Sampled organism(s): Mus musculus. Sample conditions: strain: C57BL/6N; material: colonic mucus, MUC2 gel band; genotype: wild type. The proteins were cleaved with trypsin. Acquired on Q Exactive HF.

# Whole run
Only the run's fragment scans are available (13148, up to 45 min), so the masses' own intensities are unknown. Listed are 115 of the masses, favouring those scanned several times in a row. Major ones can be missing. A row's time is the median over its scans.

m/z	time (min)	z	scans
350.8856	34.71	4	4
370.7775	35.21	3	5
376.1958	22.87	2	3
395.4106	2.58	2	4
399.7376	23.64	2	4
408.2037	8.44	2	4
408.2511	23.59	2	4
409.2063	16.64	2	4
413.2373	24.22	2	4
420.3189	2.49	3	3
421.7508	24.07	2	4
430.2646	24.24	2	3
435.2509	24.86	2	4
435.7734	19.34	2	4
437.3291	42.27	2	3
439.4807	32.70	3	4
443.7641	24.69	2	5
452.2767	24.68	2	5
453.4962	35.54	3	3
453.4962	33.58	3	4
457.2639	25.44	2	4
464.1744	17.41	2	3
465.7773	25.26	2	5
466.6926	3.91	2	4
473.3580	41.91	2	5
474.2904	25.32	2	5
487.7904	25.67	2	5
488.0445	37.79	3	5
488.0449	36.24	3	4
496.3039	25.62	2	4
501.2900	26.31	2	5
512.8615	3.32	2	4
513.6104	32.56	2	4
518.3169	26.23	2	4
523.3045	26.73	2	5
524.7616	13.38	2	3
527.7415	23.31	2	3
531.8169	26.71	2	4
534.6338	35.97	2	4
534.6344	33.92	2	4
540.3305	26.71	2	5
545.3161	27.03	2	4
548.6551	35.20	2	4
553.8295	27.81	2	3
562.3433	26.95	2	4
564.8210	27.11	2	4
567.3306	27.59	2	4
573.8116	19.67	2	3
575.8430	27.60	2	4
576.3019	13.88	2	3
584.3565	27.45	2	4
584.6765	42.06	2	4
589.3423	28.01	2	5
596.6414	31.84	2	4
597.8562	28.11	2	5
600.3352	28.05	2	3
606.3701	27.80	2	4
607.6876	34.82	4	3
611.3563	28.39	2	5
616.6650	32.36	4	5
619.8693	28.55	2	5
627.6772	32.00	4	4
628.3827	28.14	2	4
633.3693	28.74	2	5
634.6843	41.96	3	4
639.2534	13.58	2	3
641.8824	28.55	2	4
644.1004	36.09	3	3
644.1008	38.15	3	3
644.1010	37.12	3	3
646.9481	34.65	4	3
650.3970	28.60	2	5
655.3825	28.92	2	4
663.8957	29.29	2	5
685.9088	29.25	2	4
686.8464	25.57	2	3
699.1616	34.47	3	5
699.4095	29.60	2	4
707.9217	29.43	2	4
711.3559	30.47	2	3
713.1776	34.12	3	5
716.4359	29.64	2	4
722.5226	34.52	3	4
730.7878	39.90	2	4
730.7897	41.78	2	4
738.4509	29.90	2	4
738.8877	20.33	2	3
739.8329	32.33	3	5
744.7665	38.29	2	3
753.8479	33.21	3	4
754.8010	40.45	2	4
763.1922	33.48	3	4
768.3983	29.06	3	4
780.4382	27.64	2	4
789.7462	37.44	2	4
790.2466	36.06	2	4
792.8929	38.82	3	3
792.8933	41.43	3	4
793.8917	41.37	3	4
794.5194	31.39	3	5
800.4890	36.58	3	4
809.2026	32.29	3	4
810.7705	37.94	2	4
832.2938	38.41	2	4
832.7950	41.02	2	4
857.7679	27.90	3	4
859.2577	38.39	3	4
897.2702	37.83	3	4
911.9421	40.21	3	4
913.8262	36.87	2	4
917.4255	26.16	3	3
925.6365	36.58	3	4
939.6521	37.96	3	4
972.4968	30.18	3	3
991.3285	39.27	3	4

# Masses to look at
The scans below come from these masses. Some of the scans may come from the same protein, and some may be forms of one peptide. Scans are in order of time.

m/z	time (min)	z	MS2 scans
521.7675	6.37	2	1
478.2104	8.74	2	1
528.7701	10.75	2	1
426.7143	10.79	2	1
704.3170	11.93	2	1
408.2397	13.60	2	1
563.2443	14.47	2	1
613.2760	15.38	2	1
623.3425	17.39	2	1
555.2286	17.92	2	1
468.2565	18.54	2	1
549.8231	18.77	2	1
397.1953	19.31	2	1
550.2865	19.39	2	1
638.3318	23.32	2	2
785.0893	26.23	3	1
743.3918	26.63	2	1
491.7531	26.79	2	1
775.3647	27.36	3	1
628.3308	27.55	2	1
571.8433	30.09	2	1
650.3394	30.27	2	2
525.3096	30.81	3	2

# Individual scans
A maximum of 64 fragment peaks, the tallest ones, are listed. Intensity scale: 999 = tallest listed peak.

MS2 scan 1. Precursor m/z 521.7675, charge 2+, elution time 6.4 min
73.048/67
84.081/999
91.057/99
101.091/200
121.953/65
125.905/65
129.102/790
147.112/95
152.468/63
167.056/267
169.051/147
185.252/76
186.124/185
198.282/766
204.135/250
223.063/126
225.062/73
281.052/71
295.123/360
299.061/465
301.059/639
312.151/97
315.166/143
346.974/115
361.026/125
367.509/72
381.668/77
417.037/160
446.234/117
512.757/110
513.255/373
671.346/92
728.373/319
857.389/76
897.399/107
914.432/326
Possible identities:
* KGEGPQNQGK: 0.99
Source protein: Ribosome-binding protein 1 (Rrbp1, Q99PL5)
Peak assignments: 84.081 = imm(K-NH3), 129.102 = y(1)-H2O, 147.112 = y(1), 186.124 = b(2), 204.135 = y(2), 315.166 = b(3), 446.234 = y(4), 512.757 = parent-H2O 2+, 513.255 = parent-NH3 2+, 671.346 = y(6), 728.373 = y(7), 897.399 = y(9)-NH3, 914.432 = y(9)

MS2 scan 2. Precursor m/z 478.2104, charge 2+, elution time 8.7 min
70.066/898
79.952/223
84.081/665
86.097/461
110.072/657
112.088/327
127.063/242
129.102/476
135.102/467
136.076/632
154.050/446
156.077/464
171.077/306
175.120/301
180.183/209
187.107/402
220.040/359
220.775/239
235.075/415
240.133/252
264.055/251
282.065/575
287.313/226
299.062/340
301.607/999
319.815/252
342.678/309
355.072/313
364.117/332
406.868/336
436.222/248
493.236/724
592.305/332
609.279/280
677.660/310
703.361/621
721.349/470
Possible identities:
* SM[Oxidation]EVGSSSR: 0.99
Source protein: Unconventional myosin-VIIb (Myo7b, Q99MZ6)
Peak assignments: 112.088 = imm(R-NH3), 171.077 = b(2)-CH4SO, 175.120 = y(1), 235.075 = b(2), 364.117 = b(3), 436.222 = y(4), 493.236 = y(5), 592.305 = y(6), 721.349 = y(7)

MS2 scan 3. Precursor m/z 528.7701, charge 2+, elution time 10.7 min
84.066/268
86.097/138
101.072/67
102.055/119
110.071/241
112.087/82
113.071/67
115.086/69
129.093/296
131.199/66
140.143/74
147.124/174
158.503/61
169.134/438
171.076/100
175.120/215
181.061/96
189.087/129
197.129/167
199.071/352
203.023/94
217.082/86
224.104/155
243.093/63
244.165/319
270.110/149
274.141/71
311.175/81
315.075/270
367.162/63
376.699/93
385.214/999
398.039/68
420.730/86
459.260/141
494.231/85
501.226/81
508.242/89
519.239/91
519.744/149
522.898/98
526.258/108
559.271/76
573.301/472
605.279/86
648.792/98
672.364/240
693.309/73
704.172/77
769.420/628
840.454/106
Possible identities:
* ESAPVNSQPK: 0.99
Source protein: Breast carcinoma-amplified sequence 1 homolog (Bcas1, Q80YN3)
Peak assignments: 101.072 = imm(Q), 102.055 = a(1), 169.134 = int PV-CO, 189.087 = a(2), 197.129 = int PV, 199.071 = b(2)-H2O, 217.082 = b(2), 244.165 = y(2), 270.110 = b(3)-H2O, 367.162 = b(4)-H2O, 376.699 = y(7)-NH3 2+, 385.214 = y(7) 2+, 420.730 = y(8) 2+, 459.260 = y(4), 526.258 = int PVNSQ, 573.301 = y(5), 672.364 = y(6), 769.420 = y(7), 840.454 = y(8)

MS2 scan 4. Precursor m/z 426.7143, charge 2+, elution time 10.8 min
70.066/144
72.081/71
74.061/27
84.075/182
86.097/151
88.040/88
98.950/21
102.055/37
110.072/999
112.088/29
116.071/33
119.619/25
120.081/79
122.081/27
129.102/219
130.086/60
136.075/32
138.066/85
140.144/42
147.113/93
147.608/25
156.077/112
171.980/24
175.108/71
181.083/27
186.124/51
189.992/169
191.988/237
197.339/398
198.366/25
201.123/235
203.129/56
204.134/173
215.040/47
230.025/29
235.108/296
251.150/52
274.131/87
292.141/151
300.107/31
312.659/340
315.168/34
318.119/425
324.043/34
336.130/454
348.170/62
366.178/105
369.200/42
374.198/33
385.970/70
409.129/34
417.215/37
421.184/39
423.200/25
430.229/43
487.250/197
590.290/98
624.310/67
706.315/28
Possible identities:
* DIHGPEGK: 0.99
Source protein: AHNAK nucleoprotein (Ahnak, E9Q616)
Peak assignments: 70.066 = imm(P), 86.097 = imm(L/I), 88.040 = a(1), 102.055 = imm(E), 110.072 = imm(H), 129.102 = y(1)-H2O, 130.086 = y(1)-NH3, 147.113 = y(1), 186.124 = y(2)-H2O, 201.123 = a(2), 204.134 = y(2), 251.150 = int IH, 292.141 = int HGP, 312.659 = y(6) 2+, 315.168 = y(3)-H2O, 348.170 = b(3)-H2O, 366.178 = b(3), 369.200 = y(7) 2+, 421.184 = int HGPE, 423.200 = b(4), 430.229 = y(4), 487.250 = y(5), 624.310 = y(6), 706.315 = b(7)

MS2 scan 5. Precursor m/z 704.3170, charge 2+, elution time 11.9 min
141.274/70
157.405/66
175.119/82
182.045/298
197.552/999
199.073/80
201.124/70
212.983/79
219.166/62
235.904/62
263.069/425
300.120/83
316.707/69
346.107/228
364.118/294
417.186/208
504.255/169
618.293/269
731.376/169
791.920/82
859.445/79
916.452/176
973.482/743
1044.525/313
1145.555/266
Possible identities:
* DM[Oxidation]TAGGQINSNQR: 0.99
Source protein: Ras GTPase-activating-like protein IQGAP2 (Iqgap2, Q3UQ44)
Peak assignments: 175.119 = y(1), 199.073 = b(2)-CH4SO, 263.069 = b(2), 300.120 = b(3)-CH4SO, 346.107 = b(3)-H2O, 364.118 = b(3), 504.255 = y(4), 618.293 = y(5), 731.376 = y(6), 859.445 = y(7), 916.452 = y(8), 973.482 = y(9), 1044.525 = y(10), 1145.555 = y(11)

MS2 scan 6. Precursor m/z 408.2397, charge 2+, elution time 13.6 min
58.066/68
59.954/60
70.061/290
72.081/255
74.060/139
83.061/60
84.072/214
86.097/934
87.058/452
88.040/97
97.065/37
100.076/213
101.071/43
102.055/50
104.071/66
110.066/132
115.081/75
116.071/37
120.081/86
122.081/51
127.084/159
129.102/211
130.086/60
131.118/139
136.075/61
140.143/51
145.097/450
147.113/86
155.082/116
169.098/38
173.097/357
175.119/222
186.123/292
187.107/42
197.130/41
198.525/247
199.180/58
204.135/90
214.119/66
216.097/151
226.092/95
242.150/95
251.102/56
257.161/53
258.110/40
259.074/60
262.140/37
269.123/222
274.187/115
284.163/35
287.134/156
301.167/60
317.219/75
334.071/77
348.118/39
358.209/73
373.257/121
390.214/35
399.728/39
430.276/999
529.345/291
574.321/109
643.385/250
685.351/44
Possible identities:
* ATNVGVVR: 0.99
Source protein: Mitotic interactor and substrate of PLK1 (Misp, Q9D279)
Peak assignments: 72.081 = imm(V), 74.060 = imm(T), 145.097 = a(2), 155.082 = b(2)-H2O, 175.119 = y(1), 257.161 = y(2)-NH3, 269.123 = b(3)-H2O, 274.187 = y(2), 287.134 = b(3), 373.257 = y(3), 399.728 = parent-NH3 2+, 430.276 = y(4), 529.345 = y(5), 643.385 = y(6)

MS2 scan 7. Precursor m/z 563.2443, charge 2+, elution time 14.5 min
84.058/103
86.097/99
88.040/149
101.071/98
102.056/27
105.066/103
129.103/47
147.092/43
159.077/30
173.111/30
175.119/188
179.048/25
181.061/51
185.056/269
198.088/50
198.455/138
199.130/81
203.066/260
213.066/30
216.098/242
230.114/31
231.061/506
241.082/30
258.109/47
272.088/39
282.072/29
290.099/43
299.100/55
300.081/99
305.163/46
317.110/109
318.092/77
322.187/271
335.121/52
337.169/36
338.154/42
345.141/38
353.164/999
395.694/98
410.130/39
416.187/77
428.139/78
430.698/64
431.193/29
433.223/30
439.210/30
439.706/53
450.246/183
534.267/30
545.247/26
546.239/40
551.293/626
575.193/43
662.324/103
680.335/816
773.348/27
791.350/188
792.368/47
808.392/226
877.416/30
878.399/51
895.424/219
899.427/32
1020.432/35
Possible identities:
* DDSQETQFR: 0.99
Source protein: Mucin 17, cell surface associated (Muc17, E9PWP7)
Peak assignments: 88.040 = a(1), 101.071 = imm(Q), 102.056 = imm(E), 175.119 = y(1), 198.088 = int SQ-H2O, 203.066 = a(2), 216.098 = int SQ, 230.114 = int TQ, 231.061 = b(2), 258.109 = int QE, 290.099 = a(3), 300.081 = b(3)-H2O, 305.163 = y(2)-NH3, 318.092 = b(3), 322.187 = y(2), 345.141 = int SQE, 395.694 = y(6)-H2O 2+, 428.139 = b(4)-H2O, 433.223 = y(3)-NH3, 439.210 = y(7)-H2O 2+, 439.706 = y(7)-NH3 2+, 450.246 = y(3), 534.267 = y(4)-NH3, 551.293 = y(4), 575.193 = b(5), 662.324 = y(5)-H2O, 680.335 = y(5), 808.392 = y(6), 877.416 = y(7)-H2O, 878.399 = y(7)-NH3, 895.424 = y(7)

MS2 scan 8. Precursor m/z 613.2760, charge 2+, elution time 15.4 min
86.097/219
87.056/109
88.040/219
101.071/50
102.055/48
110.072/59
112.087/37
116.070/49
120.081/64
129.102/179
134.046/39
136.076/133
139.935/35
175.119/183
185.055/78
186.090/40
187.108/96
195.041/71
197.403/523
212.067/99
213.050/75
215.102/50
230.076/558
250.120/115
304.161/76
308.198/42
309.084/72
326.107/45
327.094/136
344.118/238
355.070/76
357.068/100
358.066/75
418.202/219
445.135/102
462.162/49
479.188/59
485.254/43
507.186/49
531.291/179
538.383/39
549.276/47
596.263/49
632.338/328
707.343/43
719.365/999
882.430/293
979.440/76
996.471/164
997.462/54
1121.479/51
Possible identities:
* DNNYSTLNER: 0.99
Source protein: Catenin delta-1 (Ctnnd1, P30999)
Peak assignments: 86.097 = imm(L/I), 87.056 = imm(N), 88.040 = a(1), 102.055 = imm(E), 112.087 = imm(R-NH3), 136.076 = imm(Y), 175.119 = y(1), 212.067 = b(2)-H2O, 213.050 = b(2)-NH3, 230.076 = b(2), 304.161 = y(2), 326.107 = b(3)-H2O, 327.094 = b(3)-NH3, 344.118 = b(3), 418.202 = y(3), 479.188 = a(4), 507.186 = b(4), 531.291 = y(4), 632.338 = y(5), 719.365 = y(6), 882.430 = y(7), 979.440 = y(8)-NH3, 996.471 = y(8)

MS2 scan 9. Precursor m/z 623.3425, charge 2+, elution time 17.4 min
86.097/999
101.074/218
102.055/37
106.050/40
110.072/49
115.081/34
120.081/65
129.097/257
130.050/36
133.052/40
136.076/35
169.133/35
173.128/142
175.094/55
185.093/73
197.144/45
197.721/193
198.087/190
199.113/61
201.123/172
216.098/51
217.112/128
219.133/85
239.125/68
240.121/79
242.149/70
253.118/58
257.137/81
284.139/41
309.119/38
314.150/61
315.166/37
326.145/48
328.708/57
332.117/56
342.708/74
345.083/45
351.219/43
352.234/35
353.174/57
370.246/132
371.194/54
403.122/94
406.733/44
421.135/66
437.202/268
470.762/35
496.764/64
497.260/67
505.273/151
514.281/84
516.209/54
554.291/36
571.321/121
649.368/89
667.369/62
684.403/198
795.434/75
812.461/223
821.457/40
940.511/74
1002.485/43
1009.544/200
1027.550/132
Possible identities:
* KQISNLQQSIS: 0.99
Source protein: Keratin, type II cytoskeletal 1 (KRT1, P04264, Homo sapiens) (or a close relative), a common contaminant
Peak assignments: 86.097 = imm(L/I), 106.050 = y(1), 198.087 = int QS-H2O, 201.123 = y(2)-H2O, 216.098 = int QS, 219.133 = y(2), 242.149 = int QI, 315.166 = int ISN, 342.708 = b(6) 2+, 352.234 = b(3)-H2O, 370.246 = b(3), 406.733 = b(7) 2+, 470.762 = b(8) 2+, 505.273 = b(9)-H2O 2+, 514.281 = b(9) 2+, 554.291 = b(5)-NH3, 571.321 = b(5), 667.369 = b(6)-NH3, 684.403 = b(6), 795.434 = b(7)-NH3, 812.461 = b(7), 940.511 = b(8), 1009.544 = b(9)-H2O, 1027.550 = b(9)

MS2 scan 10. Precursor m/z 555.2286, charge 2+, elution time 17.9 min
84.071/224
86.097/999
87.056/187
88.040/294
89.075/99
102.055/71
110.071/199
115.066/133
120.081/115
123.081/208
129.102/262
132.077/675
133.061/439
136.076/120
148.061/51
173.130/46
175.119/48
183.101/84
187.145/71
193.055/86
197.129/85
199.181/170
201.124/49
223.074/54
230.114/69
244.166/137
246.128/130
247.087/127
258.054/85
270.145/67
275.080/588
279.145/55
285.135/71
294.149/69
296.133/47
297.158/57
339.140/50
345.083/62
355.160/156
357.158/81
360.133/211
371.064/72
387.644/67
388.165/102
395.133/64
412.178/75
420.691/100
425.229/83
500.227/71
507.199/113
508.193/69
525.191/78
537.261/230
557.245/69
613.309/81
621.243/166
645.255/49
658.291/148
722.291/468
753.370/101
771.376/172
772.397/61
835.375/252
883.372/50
Possible identities:
* NC[Carbamidomethyl]LTNFHGM[Oxidation]: 0.99
Source protein: Small ribosomal subunit protein eS1 (Rps3a, P97351)
Peak assignments: 86.097 = imm(L/I), 87.056 = a(1), 102.055 = y(1)-CH4SO, 110.071 = imm(H), 120.081 = imm(F), 223.074 = y(2), 247.087 = a(2), 258.054 = b(2)-NH3, 275.080 = b(2), 296.133 = y(3)-CH4SO, 360.133 = y(3), 388.165 = b(3), 500.227 = int TNFH, 507.199 = y(4), 557.245 = y(5)-CH4SO, 621.243 = y(5), 658.291 = y(6)-CH4SO, 722.291 = y(6), 771.376 = y(7)-CH4SO, 835.375 = y(7)

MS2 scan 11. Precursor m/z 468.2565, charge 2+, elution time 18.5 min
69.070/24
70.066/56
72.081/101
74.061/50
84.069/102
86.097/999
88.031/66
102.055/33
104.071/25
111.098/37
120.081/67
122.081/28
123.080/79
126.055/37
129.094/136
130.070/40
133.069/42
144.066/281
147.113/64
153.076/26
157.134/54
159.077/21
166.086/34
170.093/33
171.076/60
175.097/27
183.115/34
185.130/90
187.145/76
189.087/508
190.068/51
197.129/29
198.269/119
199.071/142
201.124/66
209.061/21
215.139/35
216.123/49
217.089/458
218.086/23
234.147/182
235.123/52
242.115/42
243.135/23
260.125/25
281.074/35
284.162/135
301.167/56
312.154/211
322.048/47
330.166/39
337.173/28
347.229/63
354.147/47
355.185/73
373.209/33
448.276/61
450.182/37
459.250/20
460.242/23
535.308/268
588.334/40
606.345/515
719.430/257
Possible identities:
* DTLASTLSK: 0.99
Source protein: Apolipoprotein A-I (APOA1, P15497, Bos taurus), a common contaminant
Peak assignments: 74.061 = imm(T), 86.097 = imm(L/I), 147.113 = y(1), 157.134 = int LA-CO, 159.077 = int AS, 185.130 = int LA, 187.145 = int TL-CO, 189.087 = a(2), 197.129 = int TL-H2O, 199.071 = b(2)-H2O, 201.124 = int LS, 215.139 = int TL, 234.147 = y(2), 242.115 = int AST-H2O, 260.125 = int AST, 312.154 = b(3)-H2O, 330.166 = b(3), 347.229 = y(3), 373.209 = int TLAS, 448.276 = y(4), 459.250 = parent-H2O 2+, 535.308 = y(5), 588.334 = y(6)-H2O, 606.345 = y(6), 719.430 = y(7)

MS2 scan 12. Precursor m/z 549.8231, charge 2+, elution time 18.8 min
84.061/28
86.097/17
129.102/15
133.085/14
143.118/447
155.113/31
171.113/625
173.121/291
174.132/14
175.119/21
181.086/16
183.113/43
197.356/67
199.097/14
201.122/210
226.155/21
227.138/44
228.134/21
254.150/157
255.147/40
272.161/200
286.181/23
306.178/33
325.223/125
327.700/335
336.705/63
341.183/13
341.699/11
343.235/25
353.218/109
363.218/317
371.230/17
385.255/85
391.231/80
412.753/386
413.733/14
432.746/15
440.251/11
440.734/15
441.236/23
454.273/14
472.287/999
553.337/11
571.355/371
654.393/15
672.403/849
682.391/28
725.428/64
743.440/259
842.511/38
Possible identities: none found

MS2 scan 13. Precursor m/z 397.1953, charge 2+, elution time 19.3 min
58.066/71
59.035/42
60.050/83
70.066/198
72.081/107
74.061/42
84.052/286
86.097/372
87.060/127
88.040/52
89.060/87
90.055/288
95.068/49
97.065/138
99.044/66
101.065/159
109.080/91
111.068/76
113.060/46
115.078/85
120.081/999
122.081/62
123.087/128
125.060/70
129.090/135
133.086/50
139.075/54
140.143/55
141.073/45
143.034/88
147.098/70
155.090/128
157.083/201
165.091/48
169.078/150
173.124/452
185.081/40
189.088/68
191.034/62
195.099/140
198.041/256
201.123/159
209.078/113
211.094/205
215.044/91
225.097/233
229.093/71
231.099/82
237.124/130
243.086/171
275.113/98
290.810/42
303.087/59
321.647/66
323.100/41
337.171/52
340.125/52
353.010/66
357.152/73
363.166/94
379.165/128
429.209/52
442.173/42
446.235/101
Possible identities:
* SLNNQFA: 0.45
* something else: 0.55
Source protein: Keratin, type II cytoskeletal 1 (KRT1, P04264, Homo sapiens) (or a close relative), a common contaminant, if the peptide is right
Peak assignments: 86.097 = imm(L/I), 90.055 = y(1), 120.081 = imm(F), 201.123 = b(2), 237.124 = y(2), 357.152 = int NNQ, 429.209 = b(4)

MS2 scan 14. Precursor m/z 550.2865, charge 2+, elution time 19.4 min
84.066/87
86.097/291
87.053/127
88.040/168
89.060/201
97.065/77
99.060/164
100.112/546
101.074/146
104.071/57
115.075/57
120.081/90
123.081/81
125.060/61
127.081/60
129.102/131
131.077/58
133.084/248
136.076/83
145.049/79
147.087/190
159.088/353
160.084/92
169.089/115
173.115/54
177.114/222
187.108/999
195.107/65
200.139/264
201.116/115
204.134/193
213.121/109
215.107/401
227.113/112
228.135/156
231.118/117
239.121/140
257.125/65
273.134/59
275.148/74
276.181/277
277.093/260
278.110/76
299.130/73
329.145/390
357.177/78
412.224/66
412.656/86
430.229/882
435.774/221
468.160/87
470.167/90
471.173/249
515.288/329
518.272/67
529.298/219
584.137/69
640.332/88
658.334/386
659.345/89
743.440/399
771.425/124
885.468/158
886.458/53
Possible identities:
* DVNIEVPEGK: 0.99
Source protein: AHNAK nucleoprotein (Ahnak, E9Q616)
Peak assignments: 86.097 = imm(L/I), 88.040 = a(1), 129.102 = y(1)-H2O, 187.108 = a(2), 204.134 = y(2), 329.145 = b(3), 357.177 = int NIE, 412.224 = y(4)-H2O, 430.229 = y(4), 529.298 = y(5), 640.332 = y(6)-H2O, 771.425 = y(7), 885.468 = y(8)

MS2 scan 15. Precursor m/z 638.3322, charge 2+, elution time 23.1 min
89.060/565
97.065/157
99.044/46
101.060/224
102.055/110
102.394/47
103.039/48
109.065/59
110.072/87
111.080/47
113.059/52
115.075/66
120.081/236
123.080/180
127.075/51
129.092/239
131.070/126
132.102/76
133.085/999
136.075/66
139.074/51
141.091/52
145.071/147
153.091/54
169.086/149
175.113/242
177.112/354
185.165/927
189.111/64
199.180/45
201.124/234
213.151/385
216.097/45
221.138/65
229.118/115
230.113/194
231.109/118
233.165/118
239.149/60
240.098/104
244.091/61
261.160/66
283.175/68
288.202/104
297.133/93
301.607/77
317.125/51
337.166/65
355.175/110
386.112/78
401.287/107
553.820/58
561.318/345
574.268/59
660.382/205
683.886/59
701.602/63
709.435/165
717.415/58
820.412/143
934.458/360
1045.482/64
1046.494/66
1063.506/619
Possible identities:
* LVENC[Carbamidomethyl]VC[Carbamidomethyl]LLR: 0.99
Source protein: Catenin delta-1 (Ctnnd1, P30999)
Peak assignments: 102.055 = imm(E), 185.165 = a(2), 288.202 = y(2), 401.287 = y(3), 561.318 = y(4), 660.382 = y(5), 820.412 = y(6), 934.458 = y(7), 1045.482 = y(8)-H2O, 1046.494 = y(8)-H2O M+1, 1063.506 = y(8)

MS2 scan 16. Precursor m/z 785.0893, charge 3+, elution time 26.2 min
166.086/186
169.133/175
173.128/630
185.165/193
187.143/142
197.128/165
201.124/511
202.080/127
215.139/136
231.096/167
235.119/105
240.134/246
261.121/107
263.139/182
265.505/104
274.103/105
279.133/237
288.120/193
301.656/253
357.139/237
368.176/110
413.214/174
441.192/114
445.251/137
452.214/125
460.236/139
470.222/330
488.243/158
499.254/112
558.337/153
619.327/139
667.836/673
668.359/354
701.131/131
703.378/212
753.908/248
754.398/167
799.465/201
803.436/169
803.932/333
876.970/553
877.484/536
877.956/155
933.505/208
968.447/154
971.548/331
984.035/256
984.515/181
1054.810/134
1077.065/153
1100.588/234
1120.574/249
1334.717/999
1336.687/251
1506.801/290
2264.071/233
Possible identities:
* ISGETIFVTAPHEATAGIIGVNR: 0.99
Source protein: Clathrin heavy chain 1 (Cltc, Q68FD5)
Peak assignments: 173.128 = a(2), 187.143 = int TI-CO, 197.128 = int TI-H2O, 201.124 = b(2), 215.139 = int TI, 231.096 = int ET, 235.119 = int PH, 240.134 = b(3)-H2O, 274.103 = int SGE, 288.120 = int GET, 445.251 = y(4), 460.236 = a(5), 470.222 = b(5)-H2O, 488.243 = b(5), 558.337 = y(5), 619.327 = y(12) 2+, 703.378 = y(14) 2+, 753.908 = y(15) 2+, 799.465 = y(8), 803.436 = y(16) 2+, 876.970 = y(17) 2+, 933.505 = y(18) 2+, 971.548 = y(10), 984.035 = y(19) 2+, 1077.065 = y(21) 2+, 1100.588 = y(11), 1120.574 = y(22) 2+, 1334.717 = y(13), 1506.801 = y(15)

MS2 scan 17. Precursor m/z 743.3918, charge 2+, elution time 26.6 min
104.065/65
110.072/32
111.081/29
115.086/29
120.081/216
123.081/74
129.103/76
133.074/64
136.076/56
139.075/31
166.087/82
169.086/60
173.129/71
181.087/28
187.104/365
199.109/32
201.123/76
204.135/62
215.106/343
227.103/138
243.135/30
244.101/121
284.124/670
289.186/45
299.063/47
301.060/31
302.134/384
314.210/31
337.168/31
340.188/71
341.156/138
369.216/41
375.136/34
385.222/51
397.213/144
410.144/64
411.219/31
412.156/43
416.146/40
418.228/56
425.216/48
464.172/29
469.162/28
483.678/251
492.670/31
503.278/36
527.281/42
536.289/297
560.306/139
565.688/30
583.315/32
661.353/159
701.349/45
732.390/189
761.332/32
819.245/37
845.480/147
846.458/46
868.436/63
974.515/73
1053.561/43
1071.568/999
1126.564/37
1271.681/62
Possible identities:
* DVSLPEIATGGLEGK: 0.99
Source protein: AHNAK nucleoprotein (Ahnak, E9Q616)
Peak assignments: 129.103 = y(1)-H2O, 173.129 = int SL-CO, 187.104 = a(2), 199.109 = int PE-CO, 201.123 = int SL, 204.135 = y(2), 215.106 = b(2), 227.103 = int PE, 243.135 = int EI, 284.124 = b(3)-H2O, 302.134 = b(3), 340.188 = int LPE, 397.213 = b(4)-H2O, 503.278 = y(5), 527.281 = y(11)-H2O 2+, 536.289 = y(11) 2+, 560.306 = y(6), 661.353 = y(7), 732.390 = y(8), 845.480 = y(9), 974.515 = y(10), 1053.561 = y(11)-H2O, 1071.568 = y(11), 1271.681 = y(13)

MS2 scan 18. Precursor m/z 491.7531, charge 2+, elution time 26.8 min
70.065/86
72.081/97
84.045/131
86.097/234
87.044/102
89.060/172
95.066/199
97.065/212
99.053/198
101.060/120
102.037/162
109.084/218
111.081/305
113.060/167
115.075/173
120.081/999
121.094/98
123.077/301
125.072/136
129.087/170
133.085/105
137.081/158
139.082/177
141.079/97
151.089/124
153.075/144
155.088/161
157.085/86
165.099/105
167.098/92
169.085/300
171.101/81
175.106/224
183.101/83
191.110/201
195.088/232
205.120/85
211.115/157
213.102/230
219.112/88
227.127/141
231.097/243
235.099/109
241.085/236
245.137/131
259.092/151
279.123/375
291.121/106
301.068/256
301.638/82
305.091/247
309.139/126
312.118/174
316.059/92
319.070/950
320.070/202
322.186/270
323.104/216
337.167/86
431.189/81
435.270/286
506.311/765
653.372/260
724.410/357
Possible identities:
* EEAFAIFR: 0.99
Source protein: Clathrin heavy chain 1 (Cltc, Q68FD5)
Peak assignments: 84.045 = imm(E-H2O), 86.097 = imm(L/I), 120.081 = imm(F), 231.097 = a(2), 241.085 = b(2)-H2O, 259.092 = b(2), 312.118 = b(3)-H2O, 322.186 = y(2), 435.270 = y(3), 506.311 = y(4), 653.372 = y(5), 724.410 = y(6)

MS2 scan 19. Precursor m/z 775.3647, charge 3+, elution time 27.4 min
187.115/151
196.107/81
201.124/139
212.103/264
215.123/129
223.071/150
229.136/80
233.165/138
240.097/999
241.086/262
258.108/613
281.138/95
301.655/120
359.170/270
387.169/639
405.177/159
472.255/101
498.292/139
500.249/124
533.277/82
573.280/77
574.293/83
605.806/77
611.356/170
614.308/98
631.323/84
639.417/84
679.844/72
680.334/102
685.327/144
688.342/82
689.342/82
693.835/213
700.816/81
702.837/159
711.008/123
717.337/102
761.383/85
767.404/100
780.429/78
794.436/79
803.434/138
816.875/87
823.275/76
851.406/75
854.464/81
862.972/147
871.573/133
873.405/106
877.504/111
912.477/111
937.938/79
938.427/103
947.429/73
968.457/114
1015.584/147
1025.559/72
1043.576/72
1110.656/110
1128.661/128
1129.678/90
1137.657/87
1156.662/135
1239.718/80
Possible identities:
* VGGACRAPSLLGGGSCGNMSVTSSR: 0.55
* something else: 0.45
Source protein: Keratin, type I cytoskeletal 42 (Krt42, Q6IFX2) (or a close relative), if the peptide is right
Peak assignments: 196.107 = b(3)-H2O, 533.277 = b(12)-NH3 2+, 685.327 = b(16)-NH3 2+, 693.835 = b(16) 2+, 912.477 = b(10), 937.938 = b(21) 2+, 938.427 = y(9), 1025.559 = b(11)

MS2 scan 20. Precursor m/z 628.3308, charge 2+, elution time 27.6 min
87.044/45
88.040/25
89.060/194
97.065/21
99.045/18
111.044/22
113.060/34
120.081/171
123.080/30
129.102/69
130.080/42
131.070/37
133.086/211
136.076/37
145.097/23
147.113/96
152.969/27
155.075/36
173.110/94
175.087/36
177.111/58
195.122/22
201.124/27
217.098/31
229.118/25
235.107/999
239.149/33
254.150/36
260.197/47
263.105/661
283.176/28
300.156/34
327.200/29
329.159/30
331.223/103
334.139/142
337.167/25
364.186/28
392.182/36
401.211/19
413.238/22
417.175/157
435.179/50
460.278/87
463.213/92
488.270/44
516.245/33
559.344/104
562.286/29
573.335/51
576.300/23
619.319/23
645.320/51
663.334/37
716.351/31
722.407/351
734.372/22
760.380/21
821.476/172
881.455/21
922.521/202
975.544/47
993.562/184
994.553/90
Possible identities:
* DFATVYVEAIK: 0.99
Source protein: Apolipoprotein A-I (APOA1, P15497, Bos taurus), a common contaminant
Peak assignments: 88.040 = a(1), 120.081 = imm(F), 129.102 = y(1)-H2O, 136.076 = imm(Y), 147.113 = y(1), 201.124 = int TV, 229.118 = int VE, 235.107 = a(2), 260.197 = y(2), 263.105 = b(2), 300.156 = int VEA, 334.139 = b(3), 364.186 = int TVY, 392.182 = int YVE, 413.238 = int VEAI, 417.175 = b(4)-H2O, 460.278 = y(4), 516.245 = b(5)-H2O, 559.344 = y(5), 619.319 = parent-H2O 2+, 722.407 = y(6), 821.476 = y(7), 922.521 = y(8), 975.544 = y(9)-H2O, 993.562 = y(9)

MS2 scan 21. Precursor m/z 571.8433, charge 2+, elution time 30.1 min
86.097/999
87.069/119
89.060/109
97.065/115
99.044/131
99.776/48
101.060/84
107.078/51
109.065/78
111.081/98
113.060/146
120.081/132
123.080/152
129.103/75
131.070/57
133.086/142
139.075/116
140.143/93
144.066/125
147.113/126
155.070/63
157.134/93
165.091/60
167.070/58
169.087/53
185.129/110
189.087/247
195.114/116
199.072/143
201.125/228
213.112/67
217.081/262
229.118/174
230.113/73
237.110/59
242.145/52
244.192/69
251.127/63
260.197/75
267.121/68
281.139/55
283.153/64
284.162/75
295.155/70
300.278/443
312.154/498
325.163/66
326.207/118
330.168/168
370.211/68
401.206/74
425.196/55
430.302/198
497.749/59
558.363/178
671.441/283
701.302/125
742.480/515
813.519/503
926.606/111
Possible identities:
* DTLAAIQGLLK: 0.99
Source protein: Spectrin alpha chain, non-erythrocytic 1 (Sptan1, P16546)
Peak assignments: 86.097 = imm(L/I), 129.103 = y(1)-H2O, 147.113 = y(1), 157.134 = int LA-CO, 185.129 = int LA, 189.087 = a(2), 199.072 = b(2)-H2O, 217.081 = b(2), 260.197 = y(2), 312.154 = b(3)-H2O, 330.168 = b(3), 370.211 = int AIQG, 401.206 = b(4), 430.302 = y(4), 558.363 = y(5), 671.441 = y(6), 742.480 = y(7), 813.519 = y(8), 926.606 = y(9)

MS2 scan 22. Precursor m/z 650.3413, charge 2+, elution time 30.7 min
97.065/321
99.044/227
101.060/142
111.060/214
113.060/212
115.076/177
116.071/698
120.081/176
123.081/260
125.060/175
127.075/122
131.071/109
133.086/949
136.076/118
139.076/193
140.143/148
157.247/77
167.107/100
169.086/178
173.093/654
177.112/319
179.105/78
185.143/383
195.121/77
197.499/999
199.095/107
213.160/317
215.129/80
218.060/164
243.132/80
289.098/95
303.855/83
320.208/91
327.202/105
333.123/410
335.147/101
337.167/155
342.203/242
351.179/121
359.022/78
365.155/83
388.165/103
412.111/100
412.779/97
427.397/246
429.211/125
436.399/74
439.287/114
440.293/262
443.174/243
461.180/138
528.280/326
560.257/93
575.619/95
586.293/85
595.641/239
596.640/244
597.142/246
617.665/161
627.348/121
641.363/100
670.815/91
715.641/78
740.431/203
Possible identities:
* LVEWIVVQC[Carbamidomethyl]GP: 0.99
Source protein: Transgelin (Tagln, P37804)
Peak assignments: 116.071 = y(1), 173.093 = y(2), 213.160 = b(2), 327.202 = int VVQ, 333.123 = y(3), 342.203 = b(3), 388.165 = int VQC[Carbamidomethyl], 429.211 = int EWI, 443.174 = y(4)-H2O, 461.180 = y(4), 528.280 = b(4), 560.257 = y(5), 641.363 = b(5), 740.431 = b(6)

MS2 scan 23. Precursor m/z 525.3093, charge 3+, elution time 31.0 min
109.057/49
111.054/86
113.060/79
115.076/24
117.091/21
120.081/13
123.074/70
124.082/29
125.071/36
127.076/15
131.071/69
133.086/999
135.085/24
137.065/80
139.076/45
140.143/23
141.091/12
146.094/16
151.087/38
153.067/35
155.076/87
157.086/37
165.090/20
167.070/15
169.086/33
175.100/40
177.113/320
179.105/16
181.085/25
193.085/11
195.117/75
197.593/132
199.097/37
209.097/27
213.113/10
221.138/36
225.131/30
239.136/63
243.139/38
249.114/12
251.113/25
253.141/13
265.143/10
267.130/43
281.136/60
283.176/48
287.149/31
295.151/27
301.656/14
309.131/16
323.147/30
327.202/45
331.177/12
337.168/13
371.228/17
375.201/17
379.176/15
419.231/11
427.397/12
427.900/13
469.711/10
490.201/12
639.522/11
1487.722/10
Possible identities: no peptide assigned

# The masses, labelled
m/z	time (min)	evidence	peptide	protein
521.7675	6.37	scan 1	KGEGPQNQGK	Rrbp1
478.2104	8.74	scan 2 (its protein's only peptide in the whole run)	SM[Oxidation]EVGSSSR	Myo7b (rests on one peptide)
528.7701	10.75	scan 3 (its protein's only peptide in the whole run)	ESAPVNSQPK	Bcas1 (rests on one peptide)
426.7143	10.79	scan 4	DIHGPEGK	Ahnak
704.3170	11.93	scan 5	DM[Oxidation]TAGGQINSNQR	Iqgap2
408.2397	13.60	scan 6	ATNVGVVR	Misp
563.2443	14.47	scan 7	DDSQETQFR	Muc17
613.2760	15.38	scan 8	DNNYSTLNER	Ctnnd1
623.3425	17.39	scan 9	KQISNLQQSIS	KRT1 of Homo sapiens (or a close relative), a contaminant
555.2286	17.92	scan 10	NC[Carbamidomethyl]LTNFHGM[Oxidation]	Rps3a
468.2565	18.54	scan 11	DTLASTLSK	APOA1 of Bos taurus, a contaminant
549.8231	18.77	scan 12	no label	-
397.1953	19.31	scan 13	SLNNQFA (only a guess)	KRT1 of Homo sapiens (or a close relative), a contaminant, if the peptide is right
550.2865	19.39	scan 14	DVNIEVPEGK	Ahnak
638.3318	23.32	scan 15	LVENC[Carbamidomethyl]VC[Carbamidomethyl]LLR	Ctnnd1
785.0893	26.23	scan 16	ISGETIFVTAPHEATAGIIGVNR	Cltc
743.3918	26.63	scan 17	DVSLPEIATGGLEGK	Ahnak
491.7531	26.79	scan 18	EEAFAIFR	Cltc
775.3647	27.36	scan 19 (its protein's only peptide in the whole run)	VGGACRAPSLLGGGSCGNMSVTSSR (uncertain)	Krt42 (or a close relative), if the peptide is right (rests on one peptide)
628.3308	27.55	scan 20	DFATVYVEAIK	APOA1 of Bos taurus, a contaminant
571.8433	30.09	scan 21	DTLAAIQGLLK	Sptan1
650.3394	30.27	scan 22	LVEWIVVQC[Carbamidomethyl]GP	Tagln
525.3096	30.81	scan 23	no label	-

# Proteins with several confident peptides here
- Scans 4, 14 and 17: 3 peptides of AHNAK nucleoprotein (Ahnak, E9Q616). These scans cover residues 474-488, 4210-4219 and 4346-4353 of its 5656 residues.
- Scans 8 and 15: 2 peptides of Catenin delta-1 (Ctnnd1, P30999). These scans cover residues 575-584 and 901-910 of its 938 residues.
- Scans 11 and 20: 2 peptides of Apolipoprotein A-I (APOA1, P15497, Bos taurus), a common contaminant. These scans cover residues 36-46 and 74-82 of its 265 residues.
- Scans 16 and 18: 2 peptides of Clathrin heavy chain 1 (Cltc, Q68FD5). These scans cover residues 298-320 and 1066-1073 of its 1675 residues.